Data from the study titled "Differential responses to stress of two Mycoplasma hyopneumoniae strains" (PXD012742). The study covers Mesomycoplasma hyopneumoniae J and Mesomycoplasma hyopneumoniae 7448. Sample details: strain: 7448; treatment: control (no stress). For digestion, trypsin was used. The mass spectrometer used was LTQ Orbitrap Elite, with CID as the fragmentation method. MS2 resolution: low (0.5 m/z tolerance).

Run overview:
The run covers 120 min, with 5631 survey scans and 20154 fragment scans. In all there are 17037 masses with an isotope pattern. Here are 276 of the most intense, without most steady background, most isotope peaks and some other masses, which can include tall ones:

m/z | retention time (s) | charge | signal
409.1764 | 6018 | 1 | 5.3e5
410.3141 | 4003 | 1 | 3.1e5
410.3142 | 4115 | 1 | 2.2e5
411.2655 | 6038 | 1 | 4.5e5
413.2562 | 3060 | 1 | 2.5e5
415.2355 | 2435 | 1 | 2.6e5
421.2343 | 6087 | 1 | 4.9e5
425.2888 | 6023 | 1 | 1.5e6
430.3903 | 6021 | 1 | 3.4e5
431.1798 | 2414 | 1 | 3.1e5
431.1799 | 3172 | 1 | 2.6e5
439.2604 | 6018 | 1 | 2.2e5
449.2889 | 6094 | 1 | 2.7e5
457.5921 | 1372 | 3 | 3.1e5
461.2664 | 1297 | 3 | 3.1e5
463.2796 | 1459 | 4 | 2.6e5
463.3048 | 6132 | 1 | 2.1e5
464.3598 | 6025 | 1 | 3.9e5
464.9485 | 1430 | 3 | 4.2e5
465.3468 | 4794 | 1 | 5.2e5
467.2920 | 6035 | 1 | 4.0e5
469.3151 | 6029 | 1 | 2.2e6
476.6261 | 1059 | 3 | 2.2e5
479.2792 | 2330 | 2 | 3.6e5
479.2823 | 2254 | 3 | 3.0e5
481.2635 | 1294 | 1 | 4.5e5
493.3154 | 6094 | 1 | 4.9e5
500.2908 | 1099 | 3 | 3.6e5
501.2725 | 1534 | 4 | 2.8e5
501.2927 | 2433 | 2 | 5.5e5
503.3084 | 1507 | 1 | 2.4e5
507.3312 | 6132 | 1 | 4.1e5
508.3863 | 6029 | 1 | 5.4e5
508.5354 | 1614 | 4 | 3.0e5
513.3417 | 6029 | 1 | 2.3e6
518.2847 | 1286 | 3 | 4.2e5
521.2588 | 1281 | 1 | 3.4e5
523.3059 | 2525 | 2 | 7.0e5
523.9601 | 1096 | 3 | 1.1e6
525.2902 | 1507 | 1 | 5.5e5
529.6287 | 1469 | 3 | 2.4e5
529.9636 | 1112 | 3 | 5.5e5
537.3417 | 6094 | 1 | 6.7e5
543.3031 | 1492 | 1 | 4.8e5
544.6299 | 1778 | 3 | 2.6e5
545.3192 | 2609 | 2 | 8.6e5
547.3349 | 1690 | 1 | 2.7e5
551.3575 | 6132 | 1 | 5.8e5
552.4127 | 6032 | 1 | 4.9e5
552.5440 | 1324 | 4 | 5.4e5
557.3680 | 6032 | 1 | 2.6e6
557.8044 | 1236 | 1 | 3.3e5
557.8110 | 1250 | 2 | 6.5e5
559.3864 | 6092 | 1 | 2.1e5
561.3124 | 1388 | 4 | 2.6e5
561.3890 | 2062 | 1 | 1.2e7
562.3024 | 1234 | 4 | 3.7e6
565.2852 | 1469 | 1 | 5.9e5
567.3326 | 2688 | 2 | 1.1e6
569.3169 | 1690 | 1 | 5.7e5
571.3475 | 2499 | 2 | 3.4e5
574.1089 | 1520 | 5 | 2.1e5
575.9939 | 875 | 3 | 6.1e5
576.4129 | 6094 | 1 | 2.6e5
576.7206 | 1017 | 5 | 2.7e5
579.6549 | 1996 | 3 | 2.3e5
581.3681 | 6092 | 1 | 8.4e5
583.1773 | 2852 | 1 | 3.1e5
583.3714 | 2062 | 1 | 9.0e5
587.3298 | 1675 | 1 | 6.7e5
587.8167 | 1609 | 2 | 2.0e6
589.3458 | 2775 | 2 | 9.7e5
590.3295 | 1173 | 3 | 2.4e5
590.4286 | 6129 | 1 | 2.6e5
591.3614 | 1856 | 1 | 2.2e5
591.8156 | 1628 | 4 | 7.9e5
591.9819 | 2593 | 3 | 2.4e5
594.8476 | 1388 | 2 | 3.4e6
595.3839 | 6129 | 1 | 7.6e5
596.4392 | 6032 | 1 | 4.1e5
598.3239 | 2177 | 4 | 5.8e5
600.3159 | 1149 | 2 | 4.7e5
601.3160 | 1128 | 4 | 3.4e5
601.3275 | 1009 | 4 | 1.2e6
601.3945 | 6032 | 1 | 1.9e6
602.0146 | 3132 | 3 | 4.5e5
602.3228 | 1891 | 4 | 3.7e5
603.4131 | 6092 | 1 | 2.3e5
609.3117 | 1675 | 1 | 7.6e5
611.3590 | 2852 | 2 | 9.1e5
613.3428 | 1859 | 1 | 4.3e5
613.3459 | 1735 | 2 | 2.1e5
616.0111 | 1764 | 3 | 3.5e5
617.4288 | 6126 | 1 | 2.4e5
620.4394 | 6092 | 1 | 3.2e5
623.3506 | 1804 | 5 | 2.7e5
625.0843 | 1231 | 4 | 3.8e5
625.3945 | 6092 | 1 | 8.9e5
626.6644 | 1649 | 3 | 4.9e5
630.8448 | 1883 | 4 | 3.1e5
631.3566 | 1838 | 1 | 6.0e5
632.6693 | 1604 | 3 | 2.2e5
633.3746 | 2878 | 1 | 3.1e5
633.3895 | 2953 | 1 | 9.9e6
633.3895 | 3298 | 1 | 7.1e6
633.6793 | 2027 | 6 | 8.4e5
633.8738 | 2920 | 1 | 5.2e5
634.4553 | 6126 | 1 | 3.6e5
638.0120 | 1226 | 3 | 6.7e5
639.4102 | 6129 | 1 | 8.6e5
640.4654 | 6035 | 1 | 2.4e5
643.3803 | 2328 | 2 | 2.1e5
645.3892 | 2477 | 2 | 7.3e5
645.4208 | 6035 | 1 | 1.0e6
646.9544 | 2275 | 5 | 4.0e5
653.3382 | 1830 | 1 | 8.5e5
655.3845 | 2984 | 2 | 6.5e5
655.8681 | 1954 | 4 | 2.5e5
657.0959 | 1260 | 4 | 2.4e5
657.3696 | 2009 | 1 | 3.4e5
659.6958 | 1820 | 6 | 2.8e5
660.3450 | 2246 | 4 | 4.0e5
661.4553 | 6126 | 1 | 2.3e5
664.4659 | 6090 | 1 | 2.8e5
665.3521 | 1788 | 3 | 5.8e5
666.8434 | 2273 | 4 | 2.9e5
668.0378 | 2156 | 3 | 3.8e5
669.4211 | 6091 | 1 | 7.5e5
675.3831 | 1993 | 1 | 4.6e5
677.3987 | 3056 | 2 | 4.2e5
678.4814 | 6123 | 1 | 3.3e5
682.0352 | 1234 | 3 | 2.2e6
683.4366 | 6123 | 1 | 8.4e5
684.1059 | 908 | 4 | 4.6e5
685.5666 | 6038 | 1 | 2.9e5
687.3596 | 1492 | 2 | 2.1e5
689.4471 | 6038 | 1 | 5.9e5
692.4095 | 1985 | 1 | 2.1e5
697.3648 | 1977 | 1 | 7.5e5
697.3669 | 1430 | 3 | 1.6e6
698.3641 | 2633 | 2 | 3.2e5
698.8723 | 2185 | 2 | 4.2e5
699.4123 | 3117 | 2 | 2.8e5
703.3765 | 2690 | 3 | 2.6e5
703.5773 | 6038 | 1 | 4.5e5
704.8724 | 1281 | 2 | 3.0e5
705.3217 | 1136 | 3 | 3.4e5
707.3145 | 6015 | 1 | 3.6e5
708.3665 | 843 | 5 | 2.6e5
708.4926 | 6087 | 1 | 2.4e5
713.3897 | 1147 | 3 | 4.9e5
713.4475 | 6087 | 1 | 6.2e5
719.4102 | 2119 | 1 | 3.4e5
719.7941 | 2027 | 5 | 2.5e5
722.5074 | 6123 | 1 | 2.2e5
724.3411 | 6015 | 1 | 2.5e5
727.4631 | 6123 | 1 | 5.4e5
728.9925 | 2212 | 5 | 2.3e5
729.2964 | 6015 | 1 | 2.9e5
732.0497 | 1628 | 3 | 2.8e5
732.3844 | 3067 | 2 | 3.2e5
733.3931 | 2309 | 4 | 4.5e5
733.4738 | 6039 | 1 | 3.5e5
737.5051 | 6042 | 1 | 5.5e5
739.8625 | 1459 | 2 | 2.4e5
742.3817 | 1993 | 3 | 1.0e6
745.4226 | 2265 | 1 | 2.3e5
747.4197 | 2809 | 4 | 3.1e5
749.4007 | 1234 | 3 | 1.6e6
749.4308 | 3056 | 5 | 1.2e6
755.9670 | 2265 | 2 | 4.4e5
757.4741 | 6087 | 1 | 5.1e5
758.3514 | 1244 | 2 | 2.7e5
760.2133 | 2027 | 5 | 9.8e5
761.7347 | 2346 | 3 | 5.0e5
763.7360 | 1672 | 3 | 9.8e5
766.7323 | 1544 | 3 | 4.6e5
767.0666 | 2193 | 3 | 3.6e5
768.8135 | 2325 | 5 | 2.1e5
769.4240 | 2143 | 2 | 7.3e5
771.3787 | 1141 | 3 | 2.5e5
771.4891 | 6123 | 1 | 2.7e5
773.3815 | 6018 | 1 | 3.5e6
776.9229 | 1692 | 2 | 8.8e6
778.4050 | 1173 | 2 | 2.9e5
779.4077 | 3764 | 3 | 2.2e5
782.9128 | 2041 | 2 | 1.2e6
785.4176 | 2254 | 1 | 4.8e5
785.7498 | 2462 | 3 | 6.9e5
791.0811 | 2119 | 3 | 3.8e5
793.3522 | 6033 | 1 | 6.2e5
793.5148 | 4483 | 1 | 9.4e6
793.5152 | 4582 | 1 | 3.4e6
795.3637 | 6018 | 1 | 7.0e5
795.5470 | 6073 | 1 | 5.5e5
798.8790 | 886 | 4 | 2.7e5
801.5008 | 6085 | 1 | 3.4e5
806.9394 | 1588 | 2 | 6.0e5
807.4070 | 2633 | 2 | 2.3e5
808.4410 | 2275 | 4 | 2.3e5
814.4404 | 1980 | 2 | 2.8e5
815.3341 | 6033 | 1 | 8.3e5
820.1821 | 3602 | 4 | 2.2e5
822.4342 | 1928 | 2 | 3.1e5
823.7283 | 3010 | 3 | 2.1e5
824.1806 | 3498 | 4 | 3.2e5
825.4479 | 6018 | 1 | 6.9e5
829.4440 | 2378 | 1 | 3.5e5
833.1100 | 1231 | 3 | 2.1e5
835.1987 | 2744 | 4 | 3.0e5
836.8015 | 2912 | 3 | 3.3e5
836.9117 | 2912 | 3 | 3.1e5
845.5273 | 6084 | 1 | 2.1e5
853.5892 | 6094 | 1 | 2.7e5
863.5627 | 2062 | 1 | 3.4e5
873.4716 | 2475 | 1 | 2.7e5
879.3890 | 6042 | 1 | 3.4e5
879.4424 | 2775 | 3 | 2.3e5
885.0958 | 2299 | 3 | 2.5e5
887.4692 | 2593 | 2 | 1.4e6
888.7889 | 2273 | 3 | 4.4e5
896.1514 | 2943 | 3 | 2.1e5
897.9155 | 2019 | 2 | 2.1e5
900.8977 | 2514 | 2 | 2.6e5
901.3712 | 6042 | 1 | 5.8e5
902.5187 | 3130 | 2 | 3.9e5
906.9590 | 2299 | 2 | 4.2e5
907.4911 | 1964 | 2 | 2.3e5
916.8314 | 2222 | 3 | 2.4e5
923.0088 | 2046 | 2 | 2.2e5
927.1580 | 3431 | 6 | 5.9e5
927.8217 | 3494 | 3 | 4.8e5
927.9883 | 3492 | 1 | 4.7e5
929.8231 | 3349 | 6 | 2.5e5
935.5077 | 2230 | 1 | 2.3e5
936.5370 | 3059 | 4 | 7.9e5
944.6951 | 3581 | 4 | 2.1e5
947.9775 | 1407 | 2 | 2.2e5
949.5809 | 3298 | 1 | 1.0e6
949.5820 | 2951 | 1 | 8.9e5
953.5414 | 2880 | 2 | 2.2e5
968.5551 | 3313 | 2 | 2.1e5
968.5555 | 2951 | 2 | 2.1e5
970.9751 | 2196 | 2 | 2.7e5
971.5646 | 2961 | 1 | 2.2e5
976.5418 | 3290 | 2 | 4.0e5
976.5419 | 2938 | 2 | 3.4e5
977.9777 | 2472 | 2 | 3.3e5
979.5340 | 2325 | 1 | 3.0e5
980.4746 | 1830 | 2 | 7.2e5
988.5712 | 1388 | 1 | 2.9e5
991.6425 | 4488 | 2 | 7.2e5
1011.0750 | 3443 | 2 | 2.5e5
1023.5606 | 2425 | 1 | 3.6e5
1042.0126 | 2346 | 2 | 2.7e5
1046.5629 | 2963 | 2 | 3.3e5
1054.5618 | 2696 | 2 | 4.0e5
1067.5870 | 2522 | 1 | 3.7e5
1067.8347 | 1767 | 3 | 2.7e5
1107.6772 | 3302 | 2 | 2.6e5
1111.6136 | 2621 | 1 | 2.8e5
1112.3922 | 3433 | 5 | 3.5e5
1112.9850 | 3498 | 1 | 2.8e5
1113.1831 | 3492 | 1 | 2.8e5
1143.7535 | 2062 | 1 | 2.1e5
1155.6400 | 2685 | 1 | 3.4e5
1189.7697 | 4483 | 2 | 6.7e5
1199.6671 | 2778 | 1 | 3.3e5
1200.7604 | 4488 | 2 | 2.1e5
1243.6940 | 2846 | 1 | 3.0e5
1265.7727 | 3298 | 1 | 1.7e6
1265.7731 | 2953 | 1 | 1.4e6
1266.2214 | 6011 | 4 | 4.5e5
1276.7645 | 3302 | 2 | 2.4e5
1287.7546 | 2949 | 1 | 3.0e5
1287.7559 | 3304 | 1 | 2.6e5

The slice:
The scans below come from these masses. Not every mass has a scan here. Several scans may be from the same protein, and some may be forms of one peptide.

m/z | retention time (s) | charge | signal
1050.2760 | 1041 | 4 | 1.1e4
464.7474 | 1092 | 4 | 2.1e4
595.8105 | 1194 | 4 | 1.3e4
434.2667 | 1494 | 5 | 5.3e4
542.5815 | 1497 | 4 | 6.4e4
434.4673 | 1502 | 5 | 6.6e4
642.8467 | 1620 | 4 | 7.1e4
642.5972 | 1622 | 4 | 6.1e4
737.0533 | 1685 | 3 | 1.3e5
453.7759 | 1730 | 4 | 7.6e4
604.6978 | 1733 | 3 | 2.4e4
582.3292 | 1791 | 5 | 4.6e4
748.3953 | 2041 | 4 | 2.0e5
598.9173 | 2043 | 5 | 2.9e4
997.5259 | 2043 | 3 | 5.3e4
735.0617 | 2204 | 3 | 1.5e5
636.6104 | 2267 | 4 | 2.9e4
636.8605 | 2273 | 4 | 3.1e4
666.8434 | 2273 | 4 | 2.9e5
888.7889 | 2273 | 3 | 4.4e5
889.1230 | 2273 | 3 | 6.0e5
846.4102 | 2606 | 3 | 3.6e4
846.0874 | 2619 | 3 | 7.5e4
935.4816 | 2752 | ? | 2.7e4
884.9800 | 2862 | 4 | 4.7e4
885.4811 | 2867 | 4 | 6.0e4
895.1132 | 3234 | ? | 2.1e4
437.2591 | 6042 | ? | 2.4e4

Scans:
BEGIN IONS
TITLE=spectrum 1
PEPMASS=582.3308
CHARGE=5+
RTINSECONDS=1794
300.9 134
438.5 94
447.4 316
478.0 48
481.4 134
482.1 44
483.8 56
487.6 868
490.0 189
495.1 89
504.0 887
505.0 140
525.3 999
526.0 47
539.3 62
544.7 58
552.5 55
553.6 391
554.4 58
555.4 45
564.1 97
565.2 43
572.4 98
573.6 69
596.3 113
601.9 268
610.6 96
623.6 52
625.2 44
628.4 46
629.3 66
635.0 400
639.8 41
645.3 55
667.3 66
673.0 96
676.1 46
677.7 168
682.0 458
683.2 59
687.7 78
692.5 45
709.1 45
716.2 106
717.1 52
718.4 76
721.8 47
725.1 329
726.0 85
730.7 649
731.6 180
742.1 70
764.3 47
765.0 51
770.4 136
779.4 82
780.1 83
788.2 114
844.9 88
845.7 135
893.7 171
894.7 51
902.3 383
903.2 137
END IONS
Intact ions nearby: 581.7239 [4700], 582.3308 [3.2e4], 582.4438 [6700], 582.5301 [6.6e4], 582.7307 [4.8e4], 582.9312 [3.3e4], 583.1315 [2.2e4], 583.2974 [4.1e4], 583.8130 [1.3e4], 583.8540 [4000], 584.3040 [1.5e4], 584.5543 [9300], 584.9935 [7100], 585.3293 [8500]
Assignments:
y5++: 300.9
y11++: 682.0
y12++: 730.7
y13++: 788.2
y15++: 902.3
y16+++: 635.0
b6: 692.5
b7: 779.4
b8++: 447.4
b9++: 504.0
b10++: 553.6
b11++: 610.6
b13++: 725.1
y4 or y12+++: 487.6
b8 or y15-NH3++: 893.7
Hits: {"AHRLTLSNLVNNDPNYKIEDLKVIK": "99%"}

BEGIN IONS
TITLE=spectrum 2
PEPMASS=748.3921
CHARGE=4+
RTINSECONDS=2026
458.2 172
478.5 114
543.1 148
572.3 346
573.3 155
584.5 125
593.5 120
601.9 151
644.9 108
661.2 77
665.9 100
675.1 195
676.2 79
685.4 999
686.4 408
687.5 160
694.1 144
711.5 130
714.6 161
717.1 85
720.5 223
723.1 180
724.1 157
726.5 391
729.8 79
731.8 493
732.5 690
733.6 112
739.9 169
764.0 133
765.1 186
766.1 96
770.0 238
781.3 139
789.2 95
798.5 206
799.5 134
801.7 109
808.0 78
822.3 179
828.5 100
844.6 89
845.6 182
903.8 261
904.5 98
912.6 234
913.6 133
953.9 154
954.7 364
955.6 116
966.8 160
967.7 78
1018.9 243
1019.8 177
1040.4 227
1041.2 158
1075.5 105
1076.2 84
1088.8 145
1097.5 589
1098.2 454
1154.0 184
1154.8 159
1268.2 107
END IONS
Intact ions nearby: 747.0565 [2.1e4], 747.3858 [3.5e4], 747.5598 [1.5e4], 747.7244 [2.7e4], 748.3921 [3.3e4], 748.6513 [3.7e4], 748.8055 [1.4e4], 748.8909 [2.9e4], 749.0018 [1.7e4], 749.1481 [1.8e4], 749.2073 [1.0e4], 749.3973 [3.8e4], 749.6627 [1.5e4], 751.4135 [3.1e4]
Assignments:
y4: 458.2
y5: 572.3
y6: 685.4
y7: 798.5
y8: 912.6
y13++: 765.1
y15++: 903.8
y16++: 953.9
b8++: 478.5
b10++: 593.5
b14++: 844.6
b18++: 1097.5
b12++ or b18+++: 731.8
y5 isotope: 573.3
y6 isotope: 686.4
y7 isotope: 799.5
y8 isotope: 913.6
Hits: {"AVRKEEELETYNPKDEFNILNPLTK": "99%"}

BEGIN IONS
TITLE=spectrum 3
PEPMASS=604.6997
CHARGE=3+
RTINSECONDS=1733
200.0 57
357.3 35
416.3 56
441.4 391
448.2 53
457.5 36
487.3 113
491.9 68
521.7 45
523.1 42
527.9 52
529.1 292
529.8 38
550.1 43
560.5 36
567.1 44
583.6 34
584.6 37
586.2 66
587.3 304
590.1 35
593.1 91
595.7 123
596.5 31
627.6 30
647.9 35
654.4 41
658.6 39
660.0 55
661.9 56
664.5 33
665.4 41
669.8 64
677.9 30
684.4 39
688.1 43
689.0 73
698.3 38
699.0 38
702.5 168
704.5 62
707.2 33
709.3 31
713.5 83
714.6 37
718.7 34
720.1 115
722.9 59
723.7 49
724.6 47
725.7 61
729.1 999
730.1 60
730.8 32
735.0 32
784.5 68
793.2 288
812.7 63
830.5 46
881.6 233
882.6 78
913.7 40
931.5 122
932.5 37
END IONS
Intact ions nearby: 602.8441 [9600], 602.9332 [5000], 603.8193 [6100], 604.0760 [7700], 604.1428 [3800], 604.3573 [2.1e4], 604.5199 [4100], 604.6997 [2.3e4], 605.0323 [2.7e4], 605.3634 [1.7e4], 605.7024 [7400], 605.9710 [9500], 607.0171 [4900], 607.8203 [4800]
Assignments:
y3: 416.3
y4: 487.3
y6: 713.5
y7: 784.5
y8: 881.6
y8++: 441.4
y9++: 491.9
y13++: 729.1
y14++: 793.2
y14+++: 529.1
b7: 830.5
b8: 931.5
y13-H2O++: 720.1
y6 isotope: 714.6
y8 isotope: 882.6
b8 isotope: 932.5
Hits: {"NIKPETFTPALIALKR": "99%"}

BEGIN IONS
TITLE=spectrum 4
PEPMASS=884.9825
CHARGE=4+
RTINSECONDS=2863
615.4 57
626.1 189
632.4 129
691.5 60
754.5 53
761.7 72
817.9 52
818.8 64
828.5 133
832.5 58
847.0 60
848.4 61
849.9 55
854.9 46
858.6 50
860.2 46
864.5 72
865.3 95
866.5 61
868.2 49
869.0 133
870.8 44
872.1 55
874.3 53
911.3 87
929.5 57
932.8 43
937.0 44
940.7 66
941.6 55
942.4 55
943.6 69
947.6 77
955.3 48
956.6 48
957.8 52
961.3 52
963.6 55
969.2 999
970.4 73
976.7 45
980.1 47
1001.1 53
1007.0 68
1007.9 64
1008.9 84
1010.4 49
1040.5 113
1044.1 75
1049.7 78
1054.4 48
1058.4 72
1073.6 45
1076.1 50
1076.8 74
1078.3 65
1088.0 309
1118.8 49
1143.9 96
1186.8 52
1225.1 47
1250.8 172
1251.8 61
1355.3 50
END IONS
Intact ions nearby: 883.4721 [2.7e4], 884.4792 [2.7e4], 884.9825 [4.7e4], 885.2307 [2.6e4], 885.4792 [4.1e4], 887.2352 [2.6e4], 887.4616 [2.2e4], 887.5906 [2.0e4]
Assignments:
y5: 691.5
y8: 1040.5
y10: 1250.8
y10++: 626.1
y15++: 911.3
y23+++: 865.3
y26+++: 969.2
y29+++: 1088.0
b5: 632.4
b8: 943.6
b21++: 1143.9
b5-NH3: 615.4
y6 or b7: 828.5
y10 isotope: 1251.8
Hits: {"FKDQIPVDASGNISDKWLASIPLVIHQQM(ox)LR via the M+1 peak": "60%", "FKDQIPVDASGN(deam)ISDKWLASIPLVIHQQM(ox)LR": "20%"}

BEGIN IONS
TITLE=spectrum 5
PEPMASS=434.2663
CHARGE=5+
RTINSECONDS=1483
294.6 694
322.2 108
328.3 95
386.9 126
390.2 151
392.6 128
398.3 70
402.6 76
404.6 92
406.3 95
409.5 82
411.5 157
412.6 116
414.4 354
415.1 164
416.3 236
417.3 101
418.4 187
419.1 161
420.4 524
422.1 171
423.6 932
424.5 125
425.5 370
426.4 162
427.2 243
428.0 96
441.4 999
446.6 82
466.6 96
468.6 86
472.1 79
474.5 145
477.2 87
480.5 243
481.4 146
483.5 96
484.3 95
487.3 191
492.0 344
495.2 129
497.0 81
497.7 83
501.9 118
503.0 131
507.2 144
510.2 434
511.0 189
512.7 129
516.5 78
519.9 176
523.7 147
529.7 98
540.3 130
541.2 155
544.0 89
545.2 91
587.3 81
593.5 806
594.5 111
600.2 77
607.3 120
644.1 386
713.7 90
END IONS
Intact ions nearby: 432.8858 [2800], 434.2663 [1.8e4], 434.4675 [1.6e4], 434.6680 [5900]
Compared with scan 3, this peptide measures about 355.22 Da heavier. Shared peaks include that scan's y3, y4, y8++ and y9++.
Assignments:
y3: 416.3
y4: 487.3
y5: 600.2
y8++: 441.4
y9++: 492.0
b9++: 519.9
b10++: 593.5
b11++: 644.1
y3-H2O: 398.3
Hits: {"LNKNIKPETFTPALIALKR": "99%"}

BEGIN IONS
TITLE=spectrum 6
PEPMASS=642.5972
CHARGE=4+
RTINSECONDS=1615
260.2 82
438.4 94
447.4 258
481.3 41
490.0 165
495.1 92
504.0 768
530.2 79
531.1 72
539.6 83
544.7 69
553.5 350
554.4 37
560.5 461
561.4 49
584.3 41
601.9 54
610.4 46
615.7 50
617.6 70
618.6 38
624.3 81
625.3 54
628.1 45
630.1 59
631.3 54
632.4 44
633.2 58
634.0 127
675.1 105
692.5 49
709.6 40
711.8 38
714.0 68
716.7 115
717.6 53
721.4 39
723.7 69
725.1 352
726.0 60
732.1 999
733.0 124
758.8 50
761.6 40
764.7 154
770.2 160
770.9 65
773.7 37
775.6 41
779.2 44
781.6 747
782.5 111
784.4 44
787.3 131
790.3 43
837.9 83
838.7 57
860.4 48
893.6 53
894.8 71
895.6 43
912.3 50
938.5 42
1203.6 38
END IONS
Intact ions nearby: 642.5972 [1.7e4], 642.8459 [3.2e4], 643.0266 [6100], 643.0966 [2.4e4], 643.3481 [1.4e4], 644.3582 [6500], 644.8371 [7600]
Compared with scan 1, the neutral mass is about 340.26 Da lighter. The peaks in common include that scan's b6, b8++, b9++, b10++, b11++ and b13++. Shifted by that mass, divided by the ion's charge: that scan's y12++ to 560.5 (y9++ here), y15++ to 732.1 (y12++ here).
Assignments:
y2: 260.2
y9++: 560.5
y11++: 675.1
y12++: 732.1
y13++: 781.6
y14++: 837.9
y16++: 938.5
y20+++: 787.3
b6: 692.5
b8: 893.6
b8++: 447.4
b9++: 504.0
b10++: 553.5
b11++: 610.4
b13++: 725.1
b20+++: 770.2
b8-H2O++: 438.4
Hits: {"AHRLTLSNLVNNDPNYKIEDLK": "99%"}

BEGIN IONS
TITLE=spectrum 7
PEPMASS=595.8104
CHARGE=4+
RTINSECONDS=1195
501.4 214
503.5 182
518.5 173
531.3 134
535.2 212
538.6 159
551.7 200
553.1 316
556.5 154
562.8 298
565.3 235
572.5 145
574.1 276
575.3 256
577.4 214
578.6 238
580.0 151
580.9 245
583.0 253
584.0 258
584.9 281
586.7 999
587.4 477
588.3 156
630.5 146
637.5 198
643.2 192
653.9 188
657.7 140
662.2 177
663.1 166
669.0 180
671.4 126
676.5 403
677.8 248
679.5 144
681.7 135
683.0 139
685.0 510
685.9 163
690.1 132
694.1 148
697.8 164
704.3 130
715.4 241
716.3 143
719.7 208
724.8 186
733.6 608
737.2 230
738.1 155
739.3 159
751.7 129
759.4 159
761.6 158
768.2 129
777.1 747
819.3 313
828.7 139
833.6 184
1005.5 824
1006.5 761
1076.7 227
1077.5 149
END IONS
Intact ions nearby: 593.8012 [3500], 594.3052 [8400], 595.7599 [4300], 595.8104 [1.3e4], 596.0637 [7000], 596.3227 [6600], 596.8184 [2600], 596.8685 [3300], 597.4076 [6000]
Assignments:
y11++: 676.5
y12++: 733.6
y13++: 777.1
y14++: 833.6
b6: 715.4
b17++: 1005.5
b6 isotope: 716.3
Hits: {"RDNNTNLSNYSDKIIM(ox)IKPK": "30%"}

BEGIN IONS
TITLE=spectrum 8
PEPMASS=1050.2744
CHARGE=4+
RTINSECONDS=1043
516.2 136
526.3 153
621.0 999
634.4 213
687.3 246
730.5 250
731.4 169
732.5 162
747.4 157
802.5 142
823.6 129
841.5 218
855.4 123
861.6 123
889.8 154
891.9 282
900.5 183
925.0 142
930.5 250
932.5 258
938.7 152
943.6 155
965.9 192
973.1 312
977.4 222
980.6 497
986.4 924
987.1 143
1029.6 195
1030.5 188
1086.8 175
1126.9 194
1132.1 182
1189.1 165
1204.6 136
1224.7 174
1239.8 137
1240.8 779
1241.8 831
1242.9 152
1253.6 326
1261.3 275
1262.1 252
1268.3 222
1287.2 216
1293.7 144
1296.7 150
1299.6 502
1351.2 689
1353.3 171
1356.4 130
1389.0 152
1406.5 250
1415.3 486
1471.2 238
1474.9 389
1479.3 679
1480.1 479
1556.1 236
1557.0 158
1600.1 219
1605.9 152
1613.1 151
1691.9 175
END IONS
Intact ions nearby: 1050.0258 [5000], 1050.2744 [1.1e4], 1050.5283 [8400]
Assignments:
y7: 730.5
y10: 1029.6
y13: 1240.8
y13++: 621.0
y23++: 1262.1
b5: 634.4
b6: 747.4
b7: 861.6
b22++: 1287.2
b23++: 1351.2
b24++: 1415.3
b25++: 1479.3
b25+++: 986.4
b27++: 1556.1
y8-NH3: 841.5
Hits: {"NIDKYLNNKGNVSSQQQQQQ(deam)QQQQQPGGGNQGSGLIQR via the M+1 peak": "60%"}

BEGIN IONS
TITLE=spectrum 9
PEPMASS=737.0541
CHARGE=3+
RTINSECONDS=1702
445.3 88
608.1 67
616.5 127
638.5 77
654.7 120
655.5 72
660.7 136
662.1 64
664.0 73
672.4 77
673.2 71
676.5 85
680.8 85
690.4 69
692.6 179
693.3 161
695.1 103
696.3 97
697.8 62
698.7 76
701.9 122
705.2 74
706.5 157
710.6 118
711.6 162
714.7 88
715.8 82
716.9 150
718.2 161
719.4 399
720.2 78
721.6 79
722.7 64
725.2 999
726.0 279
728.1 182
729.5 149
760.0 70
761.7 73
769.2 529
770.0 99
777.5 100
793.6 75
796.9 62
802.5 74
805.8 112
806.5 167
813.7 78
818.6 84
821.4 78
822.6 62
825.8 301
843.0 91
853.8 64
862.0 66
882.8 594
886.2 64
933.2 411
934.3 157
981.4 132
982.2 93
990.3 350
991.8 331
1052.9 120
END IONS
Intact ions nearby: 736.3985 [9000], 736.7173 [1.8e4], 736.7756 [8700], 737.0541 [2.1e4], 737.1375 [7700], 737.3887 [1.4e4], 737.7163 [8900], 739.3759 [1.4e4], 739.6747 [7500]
Assignments:
y5: 616.5
y6: 729.5
y12++: 725.2
y13++: 769.2
y14++: 825.8
y15++: 882.8
y16++: 933.2
y17++: 990.3
b4: 445.3
b6: 672.4
b14++: 796.9
Hits: {"DNNTNLSNYSDKIIMIKPK via the M+1 peak": "90%", "DNNTNLSN(deam)YSDKIIMIKPK": "5%"}

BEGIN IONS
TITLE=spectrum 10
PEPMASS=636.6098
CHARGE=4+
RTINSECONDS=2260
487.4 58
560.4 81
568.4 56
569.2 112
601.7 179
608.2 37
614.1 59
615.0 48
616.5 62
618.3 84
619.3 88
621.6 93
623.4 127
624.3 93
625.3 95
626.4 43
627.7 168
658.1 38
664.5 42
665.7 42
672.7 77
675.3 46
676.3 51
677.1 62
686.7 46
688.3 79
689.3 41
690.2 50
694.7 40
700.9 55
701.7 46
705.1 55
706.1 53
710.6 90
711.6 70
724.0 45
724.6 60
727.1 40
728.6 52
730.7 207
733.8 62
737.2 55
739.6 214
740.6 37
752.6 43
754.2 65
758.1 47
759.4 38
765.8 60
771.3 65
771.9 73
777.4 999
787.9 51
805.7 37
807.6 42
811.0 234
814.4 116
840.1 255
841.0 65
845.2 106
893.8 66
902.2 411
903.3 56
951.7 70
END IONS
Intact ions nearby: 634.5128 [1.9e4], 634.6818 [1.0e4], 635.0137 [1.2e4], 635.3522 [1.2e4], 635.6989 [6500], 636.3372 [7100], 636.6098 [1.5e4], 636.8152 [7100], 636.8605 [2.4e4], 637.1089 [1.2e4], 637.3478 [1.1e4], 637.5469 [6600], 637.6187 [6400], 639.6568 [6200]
Assignments:
y12++: 730.7
y14++: 845.2
y15++: 902.2
y15+++: 601.7
y18+++: 710.6
y19+++: 739.6
y20+++: 777.4
y21+++: 811.0
b6-NH3 or y10++: 625.3
Hits: {"LTLSNLVNNDPNYKIEDLKVIK": "90%"}

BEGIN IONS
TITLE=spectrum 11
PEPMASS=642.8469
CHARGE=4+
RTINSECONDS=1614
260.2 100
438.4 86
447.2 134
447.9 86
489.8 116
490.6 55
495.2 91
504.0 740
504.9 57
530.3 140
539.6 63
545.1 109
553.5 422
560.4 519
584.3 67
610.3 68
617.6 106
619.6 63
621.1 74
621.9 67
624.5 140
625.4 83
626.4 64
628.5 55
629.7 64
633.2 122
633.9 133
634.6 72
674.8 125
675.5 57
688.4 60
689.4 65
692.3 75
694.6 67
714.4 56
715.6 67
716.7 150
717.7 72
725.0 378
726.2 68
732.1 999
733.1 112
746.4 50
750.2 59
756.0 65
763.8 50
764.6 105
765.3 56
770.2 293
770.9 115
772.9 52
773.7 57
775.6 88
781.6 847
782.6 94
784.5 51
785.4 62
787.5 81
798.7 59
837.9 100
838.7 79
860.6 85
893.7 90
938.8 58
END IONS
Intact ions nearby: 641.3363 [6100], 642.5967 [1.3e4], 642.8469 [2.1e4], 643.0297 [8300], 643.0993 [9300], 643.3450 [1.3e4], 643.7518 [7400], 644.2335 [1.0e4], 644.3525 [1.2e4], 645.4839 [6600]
Assignments:
y2: 260.2
y5: 617.6
y9++: 560.4
y11++: 674.8
y12++: 732.1
y13++: 781.6
y14++: 837.9
y16++: 938.8
y20+++: 787.5
b8: 893.7
b9++: 504.0
b10++: 553.5
b13++: 725.0
b14++: 773.7
Hits: {"AHRLTLSNLVNNDPNYKIEDLK via the M+1 peak": "90%"}

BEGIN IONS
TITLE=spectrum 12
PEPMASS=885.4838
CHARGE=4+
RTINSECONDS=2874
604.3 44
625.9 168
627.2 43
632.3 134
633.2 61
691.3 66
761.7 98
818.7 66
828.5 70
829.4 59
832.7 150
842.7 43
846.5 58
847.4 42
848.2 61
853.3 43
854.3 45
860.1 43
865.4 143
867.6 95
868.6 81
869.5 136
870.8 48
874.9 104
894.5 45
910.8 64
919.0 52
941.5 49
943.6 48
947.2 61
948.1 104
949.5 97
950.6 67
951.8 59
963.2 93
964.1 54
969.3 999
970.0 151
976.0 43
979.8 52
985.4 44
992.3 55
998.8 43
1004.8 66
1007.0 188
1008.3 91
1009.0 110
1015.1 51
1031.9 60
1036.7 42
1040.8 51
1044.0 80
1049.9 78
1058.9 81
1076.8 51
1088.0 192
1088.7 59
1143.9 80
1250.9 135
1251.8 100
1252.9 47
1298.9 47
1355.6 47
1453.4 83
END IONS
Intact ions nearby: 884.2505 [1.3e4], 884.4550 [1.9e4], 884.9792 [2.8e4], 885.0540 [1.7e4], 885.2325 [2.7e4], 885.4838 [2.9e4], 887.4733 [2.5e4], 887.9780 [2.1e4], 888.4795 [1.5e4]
Assignments:
y5: 691.3
y7: 941.5
y8: 1040.8
y10: 1250.9
y10++: 625.9
y13++: 761.7
y26++: 1453.4
y26+++: 969.3
y27+++: 1007.0
b5: 632.3
b18++: 1008.3
b24++: 1298.9
b26+++: 949.5
b20++ or y29+++: 1088.0
b5 isotope: 633.2
y10 isotope: 1251.8
Hits: {"FKDQIPVDASGN(deam)ISDKWLASIPLVIHQQM(ox)LR via the M+2 peak": "70%", "FKDQIPVDASGNISDKWLASIPLVIHQQM(ox)LR via the M+3 peak": "20%"}

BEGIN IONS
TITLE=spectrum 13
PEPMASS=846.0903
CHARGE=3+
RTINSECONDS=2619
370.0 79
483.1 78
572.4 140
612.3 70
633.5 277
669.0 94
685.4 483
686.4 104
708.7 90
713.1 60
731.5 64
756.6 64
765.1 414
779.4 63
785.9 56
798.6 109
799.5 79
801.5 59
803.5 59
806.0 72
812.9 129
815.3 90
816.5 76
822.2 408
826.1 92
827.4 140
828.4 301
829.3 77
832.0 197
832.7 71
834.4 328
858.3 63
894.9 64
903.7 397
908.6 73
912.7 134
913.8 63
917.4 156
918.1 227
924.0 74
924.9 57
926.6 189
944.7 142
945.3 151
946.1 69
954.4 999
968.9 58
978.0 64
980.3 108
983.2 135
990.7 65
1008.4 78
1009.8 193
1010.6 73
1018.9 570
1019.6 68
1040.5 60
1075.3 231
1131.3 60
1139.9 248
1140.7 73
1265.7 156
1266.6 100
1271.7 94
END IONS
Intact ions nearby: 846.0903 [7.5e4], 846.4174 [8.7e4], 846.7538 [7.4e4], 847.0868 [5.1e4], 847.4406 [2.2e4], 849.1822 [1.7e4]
Against scan 2, this peptide measures about 454.29 Da lighter. Shared peaks include scan 2's y5, y6, y7, y8, y13++, y15++ and y16++.
Assignments:
y5: 572.4
y6: 685.4
y7: 798.6
y8: 912.7
y13++: 765.1
y14++: 822.2
y15++: 903.7
y16++: 954.4
y17++: 1018.9
y18++: 1075.3
y19++: 1139.9
b6: 731.5
b8: 1008.4
b13++: 812.9
b15++: 926.6
b16++: 983.2
y17-H2O++: 1009.8
b5-H2O: 612.3
y6 isotope: 686.4
y8 isotope: 913.8
Hits: {"EEELETYNPKDEFNILNPLTK": "99%"}

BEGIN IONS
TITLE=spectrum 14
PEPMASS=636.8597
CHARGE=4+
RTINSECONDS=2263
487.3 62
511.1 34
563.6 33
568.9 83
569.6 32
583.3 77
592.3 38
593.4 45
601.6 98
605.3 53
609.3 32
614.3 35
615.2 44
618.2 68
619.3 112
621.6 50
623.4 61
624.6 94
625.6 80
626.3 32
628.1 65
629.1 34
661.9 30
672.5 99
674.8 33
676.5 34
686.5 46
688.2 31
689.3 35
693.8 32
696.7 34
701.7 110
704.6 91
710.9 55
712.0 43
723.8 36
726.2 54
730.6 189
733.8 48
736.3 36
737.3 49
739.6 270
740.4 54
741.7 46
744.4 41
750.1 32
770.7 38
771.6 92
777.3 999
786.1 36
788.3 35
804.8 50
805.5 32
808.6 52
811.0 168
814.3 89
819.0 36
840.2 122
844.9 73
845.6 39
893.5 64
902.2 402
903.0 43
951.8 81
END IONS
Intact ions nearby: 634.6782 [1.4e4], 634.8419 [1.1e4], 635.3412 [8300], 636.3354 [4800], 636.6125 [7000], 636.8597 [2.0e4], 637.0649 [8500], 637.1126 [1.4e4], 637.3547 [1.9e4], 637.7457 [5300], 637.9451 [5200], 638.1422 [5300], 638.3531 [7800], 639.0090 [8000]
Assignments:
y12++: 730.6
y15++: 902.2
y16++: 951.8
y17+++: 672.5
y19+++: 739.6
y20+++: 777.3
y21+++: 811.0
Hits: {"LTLSNLVNNDPNYKIEDLKVIK via the M+1 peak": "35%", "LTLSNLVNN(deam)DPNYKIEDLKVIK": "25%", "LTLSNLVNNDPN(deam)YKIEDLKVIK": "25%", "LTLSNLVN(deam)NDPNYKIEDLKVIK": "10%"}

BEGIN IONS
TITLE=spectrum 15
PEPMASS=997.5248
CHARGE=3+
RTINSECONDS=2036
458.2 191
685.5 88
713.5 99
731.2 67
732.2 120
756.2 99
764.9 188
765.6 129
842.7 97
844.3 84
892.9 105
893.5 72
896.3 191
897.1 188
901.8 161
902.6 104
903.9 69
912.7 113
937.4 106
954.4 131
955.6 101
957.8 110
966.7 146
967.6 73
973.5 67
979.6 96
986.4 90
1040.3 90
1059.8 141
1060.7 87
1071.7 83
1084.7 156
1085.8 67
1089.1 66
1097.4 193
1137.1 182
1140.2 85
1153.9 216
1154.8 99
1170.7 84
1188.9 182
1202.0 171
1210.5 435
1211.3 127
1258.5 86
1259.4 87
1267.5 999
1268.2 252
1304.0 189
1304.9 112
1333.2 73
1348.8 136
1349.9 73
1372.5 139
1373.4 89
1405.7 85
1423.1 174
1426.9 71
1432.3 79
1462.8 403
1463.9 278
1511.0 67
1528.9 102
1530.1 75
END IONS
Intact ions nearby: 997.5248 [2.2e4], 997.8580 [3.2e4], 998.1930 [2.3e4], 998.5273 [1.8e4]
The same neutral mass as scan 2, in a different charge state and at about the same time. Recurring here: scan 2's b18++, y4, y6, y8, y13++, y15++ and y16++.
Assignments:
y4: 458.2
y6: 685.5
y8: 912.7
y9: 1059.8
y10: 1188.9
y11: 1304.0
y13: 1528.9
y13++: 764.9
y15++: 903.9
y16++: 954.4
b6: 713.5
b7: 842.7
b9: 1084.7
b11: 1348.8
b12: 1462.8
b12++: 732.2
b16++: 966.7
b17++: 1040.3
b18++: 1097.4
b19++: 1153.9
b20++: 1210.5
b21++: 1267.5
b23++: 1372.5
b24++: 1423.1
y10-H2O: 1170.7
y13-H2O: 1511.0
b21-H2O++: 1258.5
y9 isotope: 1060.7
b9 isotope: 1085.8
y11 isotope: 1304.9
b11 isotope: 1349.9
b12 isotope: 1463.9
y13 isotope: 1530.1
Hits: {"AVRKEEELETYNPKDEFNILNPLTK": "99%"}

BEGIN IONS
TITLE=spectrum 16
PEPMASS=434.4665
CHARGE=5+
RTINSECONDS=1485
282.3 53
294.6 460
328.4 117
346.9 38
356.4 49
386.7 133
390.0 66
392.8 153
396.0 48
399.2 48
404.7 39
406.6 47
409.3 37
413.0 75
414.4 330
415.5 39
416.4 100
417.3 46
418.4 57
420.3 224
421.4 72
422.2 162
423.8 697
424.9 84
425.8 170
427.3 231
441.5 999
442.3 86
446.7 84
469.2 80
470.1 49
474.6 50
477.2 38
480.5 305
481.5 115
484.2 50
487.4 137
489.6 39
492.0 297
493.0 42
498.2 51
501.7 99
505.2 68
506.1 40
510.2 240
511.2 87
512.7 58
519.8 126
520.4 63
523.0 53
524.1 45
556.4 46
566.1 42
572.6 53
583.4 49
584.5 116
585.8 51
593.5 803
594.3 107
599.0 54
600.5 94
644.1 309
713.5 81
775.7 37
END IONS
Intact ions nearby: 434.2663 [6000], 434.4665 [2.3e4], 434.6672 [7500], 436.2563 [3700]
Assignments:
y3: 416.4
y4: 487.4
y5: 600.5
y6: 713.5
y7++: 392.8
y8++: 441.5
y9++: 492.0
b9++: 519.8
b10++: 593.5
b11++: 644.1
b10-H2O++: 584.5
a3 or y9+++: 328.4
Hits: {"LNKNIKPETFTPALIALKR via the M+1 peak": "95%"}

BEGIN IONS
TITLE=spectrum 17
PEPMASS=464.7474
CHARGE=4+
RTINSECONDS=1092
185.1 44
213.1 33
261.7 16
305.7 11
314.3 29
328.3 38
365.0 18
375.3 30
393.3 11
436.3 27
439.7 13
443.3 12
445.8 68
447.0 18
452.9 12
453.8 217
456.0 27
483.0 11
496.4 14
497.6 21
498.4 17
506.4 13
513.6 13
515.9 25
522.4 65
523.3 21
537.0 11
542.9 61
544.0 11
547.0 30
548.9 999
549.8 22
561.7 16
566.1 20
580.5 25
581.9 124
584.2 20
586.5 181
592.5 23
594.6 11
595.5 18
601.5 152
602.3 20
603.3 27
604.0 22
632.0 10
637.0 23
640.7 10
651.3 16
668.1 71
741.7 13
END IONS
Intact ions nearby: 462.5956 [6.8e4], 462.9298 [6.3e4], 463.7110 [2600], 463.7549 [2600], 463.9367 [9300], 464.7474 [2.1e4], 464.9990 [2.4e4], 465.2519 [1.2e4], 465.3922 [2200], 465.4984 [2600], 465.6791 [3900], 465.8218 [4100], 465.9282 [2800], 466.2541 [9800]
Assignments:
y3: 375.3
y4: 522.4
y10++: 601.5
y11++: 637.0
y14+++: 548.9
y15+++: 586.5
b2: 213.1
b6++: 328.3
b10++: 547.0
b11++: 603.3
b12++: 668.1
a2: 185.1
y4 isotope: 523.3
Hits: {"VIKNEAGDHQLEFSLR": "99%"}

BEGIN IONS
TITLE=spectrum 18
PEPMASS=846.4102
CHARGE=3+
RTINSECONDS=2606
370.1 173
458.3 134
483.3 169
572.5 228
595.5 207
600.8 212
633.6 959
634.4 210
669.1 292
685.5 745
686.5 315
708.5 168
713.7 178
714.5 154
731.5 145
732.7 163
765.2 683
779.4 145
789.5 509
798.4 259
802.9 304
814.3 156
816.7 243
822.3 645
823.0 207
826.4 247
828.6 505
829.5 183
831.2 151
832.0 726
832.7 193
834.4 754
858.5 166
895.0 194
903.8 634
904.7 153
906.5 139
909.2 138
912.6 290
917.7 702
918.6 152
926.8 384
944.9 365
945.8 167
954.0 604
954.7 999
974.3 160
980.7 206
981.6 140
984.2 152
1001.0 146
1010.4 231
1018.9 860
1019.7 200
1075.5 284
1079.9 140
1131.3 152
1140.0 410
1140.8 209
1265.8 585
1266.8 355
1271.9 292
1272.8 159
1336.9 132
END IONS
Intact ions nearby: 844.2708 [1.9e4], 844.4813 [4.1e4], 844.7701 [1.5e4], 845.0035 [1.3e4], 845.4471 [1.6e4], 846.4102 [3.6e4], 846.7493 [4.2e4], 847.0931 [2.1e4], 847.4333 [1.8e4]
Against scan 13, the neutral mass is about 0.96 Da heavier. The peaks in common include scan 13's y8, y13++, y14++, y15++, y16++, y17++, y18++ and y19++.
Assignments:
y4: 458.3
y5: 572.5
y6: 685.5
y7: 798.4
y8: 912.6
y13++: 765.2
y14++: 822.3
y15++: 903.8
y16++: 954.7
y17++: 1018.9
y18++: 1075.5
y19++: 1140.0
b15++: 926.8
b3-H2O: 370.1
b4-H2O: 483.3
y6 isotope: 686.5
Hits: {"EEELETYN(deam)PKDEFNILNPLTK": "80%", "EEELETYNPKDEFN(deam)ILNPLTK": "10%"}

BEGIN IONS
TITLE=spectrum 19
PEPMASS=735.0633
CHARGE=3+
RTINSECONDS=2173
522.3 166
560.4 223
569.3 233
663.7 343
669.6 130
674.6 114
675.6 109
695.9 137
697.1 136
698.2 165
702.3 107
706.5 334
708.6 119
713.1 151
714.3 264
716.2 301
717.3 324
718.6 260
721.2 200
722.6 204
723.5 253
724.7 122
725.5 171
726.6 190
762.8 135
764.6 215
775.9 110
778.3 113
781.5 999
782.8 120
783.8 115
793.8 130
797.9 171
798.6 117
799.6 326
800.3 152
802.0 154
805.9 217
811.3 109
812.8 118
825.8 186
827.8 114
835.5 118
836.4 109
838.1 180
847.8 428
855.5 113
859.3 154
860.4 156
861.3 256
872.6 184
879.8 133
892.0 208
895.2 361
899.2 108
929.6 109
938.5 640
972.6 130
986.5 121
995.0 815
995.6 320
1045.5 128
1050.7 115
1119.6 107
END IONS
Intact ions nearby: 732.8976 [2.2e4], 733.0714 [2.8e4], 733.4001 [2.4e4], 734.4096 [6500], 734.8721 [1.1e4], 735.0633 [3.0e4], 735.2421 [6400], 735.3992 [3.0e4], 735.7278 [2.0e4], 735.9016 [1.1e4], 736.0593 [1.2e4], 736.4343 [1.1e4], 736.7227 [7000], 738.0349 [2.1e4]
Against scan 6, the neutral mass is about 364.19 Da lighter. Recurring here: scan 6's y9++, y13++, y14++ and y16++.
Assignments:
y9: 1119.6
y9++: 560.4
y13++: 781.5
y14++: 838.1
y15++: 895.2
y16++: 938.5
y17++: 995.0
y17+++: 663.7
y18++: 1045.5
b8: 855.5
b14++: 793.8
b17++: 972.6
Hits: {"LTLSNLVNNDPNYKIEDLK": "99%"}

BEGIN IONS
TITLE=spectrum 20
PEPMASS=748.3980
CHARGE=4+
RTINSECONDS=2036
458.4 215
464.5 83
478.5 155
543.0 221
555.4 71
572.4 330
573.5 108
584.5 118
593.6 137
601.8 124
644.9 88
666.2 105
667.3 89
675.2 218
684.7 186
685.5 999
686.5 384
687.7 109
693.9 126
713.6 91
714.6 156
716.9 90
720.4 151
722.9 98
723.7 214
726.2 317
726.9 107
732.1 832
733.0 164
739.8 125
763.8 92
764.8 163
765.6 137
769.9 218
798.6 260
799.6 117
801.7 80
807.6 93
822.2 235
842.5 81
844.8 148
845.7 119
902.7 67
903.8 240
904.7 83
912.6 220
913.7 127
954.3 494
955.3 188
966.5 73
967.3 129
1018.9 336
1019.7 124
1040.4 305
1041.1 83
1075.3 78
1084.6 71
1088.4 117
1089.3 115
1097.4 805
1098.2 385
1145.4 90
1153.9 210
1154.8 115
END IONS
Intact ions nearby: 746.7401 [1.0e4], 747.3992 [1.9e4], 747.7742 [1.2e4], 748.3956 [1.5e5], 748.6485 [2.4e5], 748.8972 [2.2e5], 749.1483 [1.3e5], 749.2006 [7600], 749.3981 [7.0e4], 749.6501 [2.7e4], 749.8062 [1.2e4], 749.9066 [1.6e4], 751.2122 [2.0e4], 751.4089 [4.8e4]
The same neutral mass as scan 15, at another charge and at about the same time. The peaks in common include that scan's b16++, b17++, b18++, y4, y6, y8, y15++ and y16++.
Assignments:
y4: 458.4
y5: 572.4
y6: 685.5
y7: 798.6
y8: 912.6
y14++: 822.2
y15++: 903.8
y16++: 954.3
y17++: 1018.9
y18++: 1075.3
b7: 842.5
b8++: 478.5
b9: 1084.6
b9++: 543.0
b10++: 593.6
b12++: 732.1
b14++: 844.8
b16++: 966.5
b17++: 1040.4
b18++: 1097.4
y5-NH3: 555.4
y5 isotope: 573.5
y6 isotope: 686.5
y7 isotope: 799.6
y8 isotope: 913.7
Hits: {"AVRKEEELETYNPKDEFNILNPLTK": "99%"}

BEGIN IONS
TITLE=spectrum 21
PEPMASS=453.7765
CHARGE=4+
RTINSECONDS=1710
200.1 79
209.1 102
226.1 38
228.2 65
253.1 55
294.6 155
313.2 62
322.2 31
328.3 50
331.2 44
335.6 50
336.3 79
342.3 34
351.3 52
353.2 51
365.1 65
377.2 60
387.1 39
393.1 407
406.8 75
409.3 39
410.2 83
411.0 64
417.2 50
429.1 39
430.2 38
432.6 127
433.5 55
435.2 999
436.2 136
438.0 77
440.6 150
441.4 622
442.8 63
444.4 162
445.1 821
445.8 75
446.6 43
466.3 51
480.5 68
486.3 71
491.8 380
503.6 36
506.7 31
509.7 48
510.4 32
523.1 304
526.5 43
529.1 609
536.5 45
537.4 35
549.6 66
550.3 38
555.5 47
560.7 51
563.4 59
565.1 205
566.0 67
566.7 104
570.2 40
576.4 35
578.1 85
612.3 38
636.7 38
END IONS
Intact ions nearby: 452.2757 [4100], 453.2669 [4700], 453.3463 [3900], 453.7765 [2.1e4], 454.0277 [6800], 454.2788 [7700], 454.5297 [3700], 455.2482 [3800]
Same neutral mass as scan 3, in a different charge state and at about the same time. Recurring here: that scan's y8++, y9++ and y14+++.
Assignments:
y7++: 393.1
y8++: 441.4
y8+++: 294.6
y9++: 491.8
y14+++: 529.1
y15+++: 566.7
b2: 228.2
b4-H2O: 435.2
y10++ or b5-NH3: 565.1
b4-H2O isotope: 436.2
Hits: {"NIKPETFTPALIALKR": "95%"}

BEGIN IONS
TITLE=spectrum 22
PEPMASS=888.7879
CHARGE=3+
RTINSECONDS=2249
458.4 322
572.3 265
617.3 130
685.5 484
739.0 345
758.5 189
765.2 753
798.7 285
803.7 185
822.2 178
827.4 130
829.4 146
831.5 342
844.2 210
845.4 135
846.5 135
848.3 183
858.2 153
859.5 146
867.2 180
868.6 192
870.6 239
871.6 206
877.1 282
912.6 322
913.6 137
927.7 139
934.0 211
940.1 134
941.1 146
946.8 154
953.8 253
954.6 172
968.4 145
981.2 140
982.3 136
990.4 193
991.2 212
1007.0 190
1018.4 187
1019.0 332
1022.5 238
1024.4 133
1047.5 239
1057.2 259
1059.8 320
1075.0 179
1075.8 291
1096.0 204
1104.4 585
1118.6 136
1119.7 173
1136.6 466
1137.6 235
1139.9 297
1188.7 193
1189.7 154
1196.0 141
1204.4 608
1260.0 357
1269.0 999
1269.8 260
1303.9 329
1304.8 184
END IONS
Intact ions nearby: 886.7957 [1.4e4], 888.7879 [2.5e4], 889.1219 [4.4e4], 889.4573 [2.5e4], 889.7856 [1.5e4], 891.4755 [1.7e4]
Relative to scan 13, this peptide measures about 128.09 Da heavier. Recurring here: that scan's y5, y6, y7, y8, y13++, y14++, y18++ and y19++. Shifted by that mass, divided by the ion's charge: that scan's b6 to 859.5 (b7 here), b8 to 1136.6 (b9 here), b13++ to 877.1 (b14++ here).
Assignments:
y4: 458.4
y5: 572.3
y6: 685.5
y7: 798.7
y8: 912.6
y9: 1059.8
y10: 1188.7
y11: 1303.9
y13++: 765.2
y14++: 822.2
y18++: 1075.0
y19++: 1139.9
y20++: 1204.4
y21++: 1269.0
b6: 758.5
b7: 859.5
b8: 1022.5
b9: 1136.6
b12++: 739.0
b13++: 803.7
b14++: 877.1
b15++: 934.0
b18++: 1104.4
b21++: 1260.0
b9-H2O: 1118.6
b9-NH3: 1119.7
y8 isotope: 913.6
b9 isotope: 1137.6
y10 isotope: 1189.7
y11 isotope: 1304.8
Hits: {"KEEELETYNPKDEFNILNPLTK": "99%"}

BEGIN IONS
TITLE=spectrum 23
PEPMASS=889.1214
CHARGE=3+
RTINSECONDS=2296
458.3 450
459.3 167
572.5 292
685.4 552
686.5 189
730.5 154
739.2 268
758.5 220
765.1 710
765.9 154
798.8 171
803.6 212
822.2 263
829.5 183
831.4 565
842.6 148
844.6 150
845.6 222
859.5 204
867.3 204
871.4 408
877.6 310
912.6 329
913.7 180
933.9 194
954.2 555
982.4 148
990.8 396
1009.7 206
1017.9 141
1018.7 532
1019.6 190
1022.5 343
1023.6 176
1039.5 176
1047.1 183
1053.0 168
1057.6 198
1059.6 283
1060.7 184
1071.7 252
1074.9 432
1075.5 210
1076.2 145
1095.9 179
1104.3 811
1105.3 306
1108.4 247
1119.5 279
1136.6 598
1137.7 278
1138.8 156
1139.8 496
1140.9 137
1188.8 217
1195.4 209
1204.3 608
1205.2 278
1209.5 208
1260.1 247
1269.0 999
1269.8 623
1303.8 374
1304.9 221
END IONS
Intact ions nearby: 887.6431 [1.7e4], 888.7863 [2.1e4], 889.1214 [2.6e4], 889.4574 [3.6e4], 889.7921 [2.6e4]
Assignments:
y4: 458.3
y5: 572.5
y6: 685.4
y8: 912.6
y9: 1059.6
y10: 1188.8
y11: 1303.8
y13++: 765.1
y14++: 822.2
y16++: 954.2
y17++: 1018.7
y18++: 1074.9
y19++: 1139.8
y20++: 1204.3
y21++: 1269.0
b6: 758.5
b7: 859.5
b8: 1022.5
b9: 1136.6
b12++: 739.2
b13++: 803.6
b15++: 933.9
b16++: 990.8
b17++: 1047.1
b18++: 1104.3
y17-H2O++: 1009.7
b9-NH3: 1119.5
y4 isotope: 459.3
y6 isotope: 686.5
y8 isotope: 913.7
b8 isotope: 1023.6
y9 isotope: 1060.7
b9 isotope: 1137.7
y11 isotope: 1304.9
Hits: {"KEEELETYNPKDEFNILNPLTK via the M+1 peak": "60%", "KEEELETYN(deam)PKDEFNILNPLTK": "25%"}

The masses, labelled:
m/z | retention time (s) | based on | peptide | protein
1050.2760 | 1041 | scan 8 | NIDKYLNNKGNVSSQQQQQQ(deam)QQQQQPGGGNQGSGLIQR via the M+1 peak (uncertain) | P216 surface protein (Q4A7M7), if the peptide is right
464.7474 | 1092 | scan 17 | VIKNEAGDHQLEFSLR | P216 surface protein (Q4A7M7)
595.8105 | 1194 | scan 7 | RDNNTNLSNYSDKIIM(ox)IKPK (only a guess) | P216 surface protein (Q4A7M7), if the peptide is right
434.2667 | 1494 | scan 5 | LNKNIKPETFTPALIALKR | P216 surface protein (Q4A7M7)
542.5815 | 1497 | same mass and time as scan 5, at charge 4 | LNKNIKPETFTPALIALKR | P216 surface protein (Q4A7M7)
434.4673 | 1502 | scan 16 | LNKNIKPETFTPALIALKR via the M+1 peak | P216 surface protein (Q4A7M7)
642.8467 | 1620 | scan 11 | AHRLTLSNLVNNDPNYKIEDLK via the M+1 peak | P216 surface protein (Q4A7M7)
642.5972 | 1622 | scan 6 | AHRLTLSNLVNNDPNYKIEDLK | P216 surface protein (Q4A7M7)
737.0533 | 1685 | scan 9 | DNNTNLSNYSDKIIMIKPK via the M+1 peak | P216 surface protein (Q4A7M7)
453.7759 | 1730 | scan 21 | NIKPETFTPALIALKR | P216 surface protein (Q4A7M7)
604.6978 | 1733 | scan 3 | NIKPETFTPALIALKR | P216 surface protein (Q4A7M7)
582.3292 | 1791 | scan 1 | AHRLTLSNLVNNDPNYKIEDLKVIK | P216 surface protein (Q4A7M7)
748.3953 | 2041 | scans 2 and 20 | AVRKEEELETYNPKDEFNILNPLTK | P216 surface protein (Q4A7M7)
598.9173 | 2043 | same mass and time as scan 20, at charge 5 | AVRKEEELETYNPKDEFNILNPLTK | P216 surface protein (Q4A7M7)
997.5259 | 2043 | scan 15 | AVRKEEELETYNPKDEFNILNPLTK | P216 surface protein (Q4A7M7)
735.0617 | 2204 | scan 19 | LTLSNLVNNDPNYKIEDLK | P216 surface protein (Q4A7M7)
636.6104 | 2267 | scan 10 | LTLSNLVNNDPNYKIEDLKVIK | P216 surface protein (Q4A7M7)
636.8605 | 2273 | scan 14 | LTLSNLVNNDPNYKIEDLKVIK via the M+1 peak (uncertain) | P216 surface protein (Q4A7M7)
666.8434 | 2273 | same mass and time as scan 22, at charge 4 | KEEELETYNPKDEFNILNPLTK | P216 surface protein (Q4A7M7)
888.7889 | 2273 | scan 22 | KEEELETYNPKDEFNILNPLTK | P216 surface protein (Q4A7M7)
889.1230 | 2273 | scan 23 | KEEELETYNPKDEFNILNPLTK via the M+1 peak (uncertain) | P216 surface protein (Q4A7M7)
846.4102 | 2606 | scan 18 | EEELETYN(deam)PKDEFNILNPLTK (site uncertain) | P216 surface protein (Q4A7M7)
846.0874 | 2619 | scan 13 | EEELETYNPKDEFNILNPLTK | P216 surface protein (Q4A7M7)
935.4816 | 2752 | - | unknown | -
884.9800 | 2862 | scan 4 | FKDQIPVDASGNISDKWLASIPLVIHQQM(ox)LR via the M+1 peak (uncertain) | P216 surface protein (Q4A7M7)
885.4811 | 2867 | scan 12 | FKDQIPVDASGN(deam)ISDKWLASIPLVIHQQM(ox)LR via the M+2 peak (uncertain) | P216 surface protein (Q4A7M7)
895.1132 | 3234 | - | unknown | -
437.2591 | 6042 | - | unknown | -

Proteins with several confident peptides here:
- Scans 1, 2, 3, 4, 5, 6, 9, 10, 11, 12, 13, 14, 15, 16, 17, 18, 19, 20, 21, 22 and 23: 12 peptides of P216 surface protein (MHP7448_0496, Q4A7M7). These scans cover residues 1211-1241, 1275-1337 and 1404-1441 of its 1885 residues. Scans 7 and 8 may belong here too.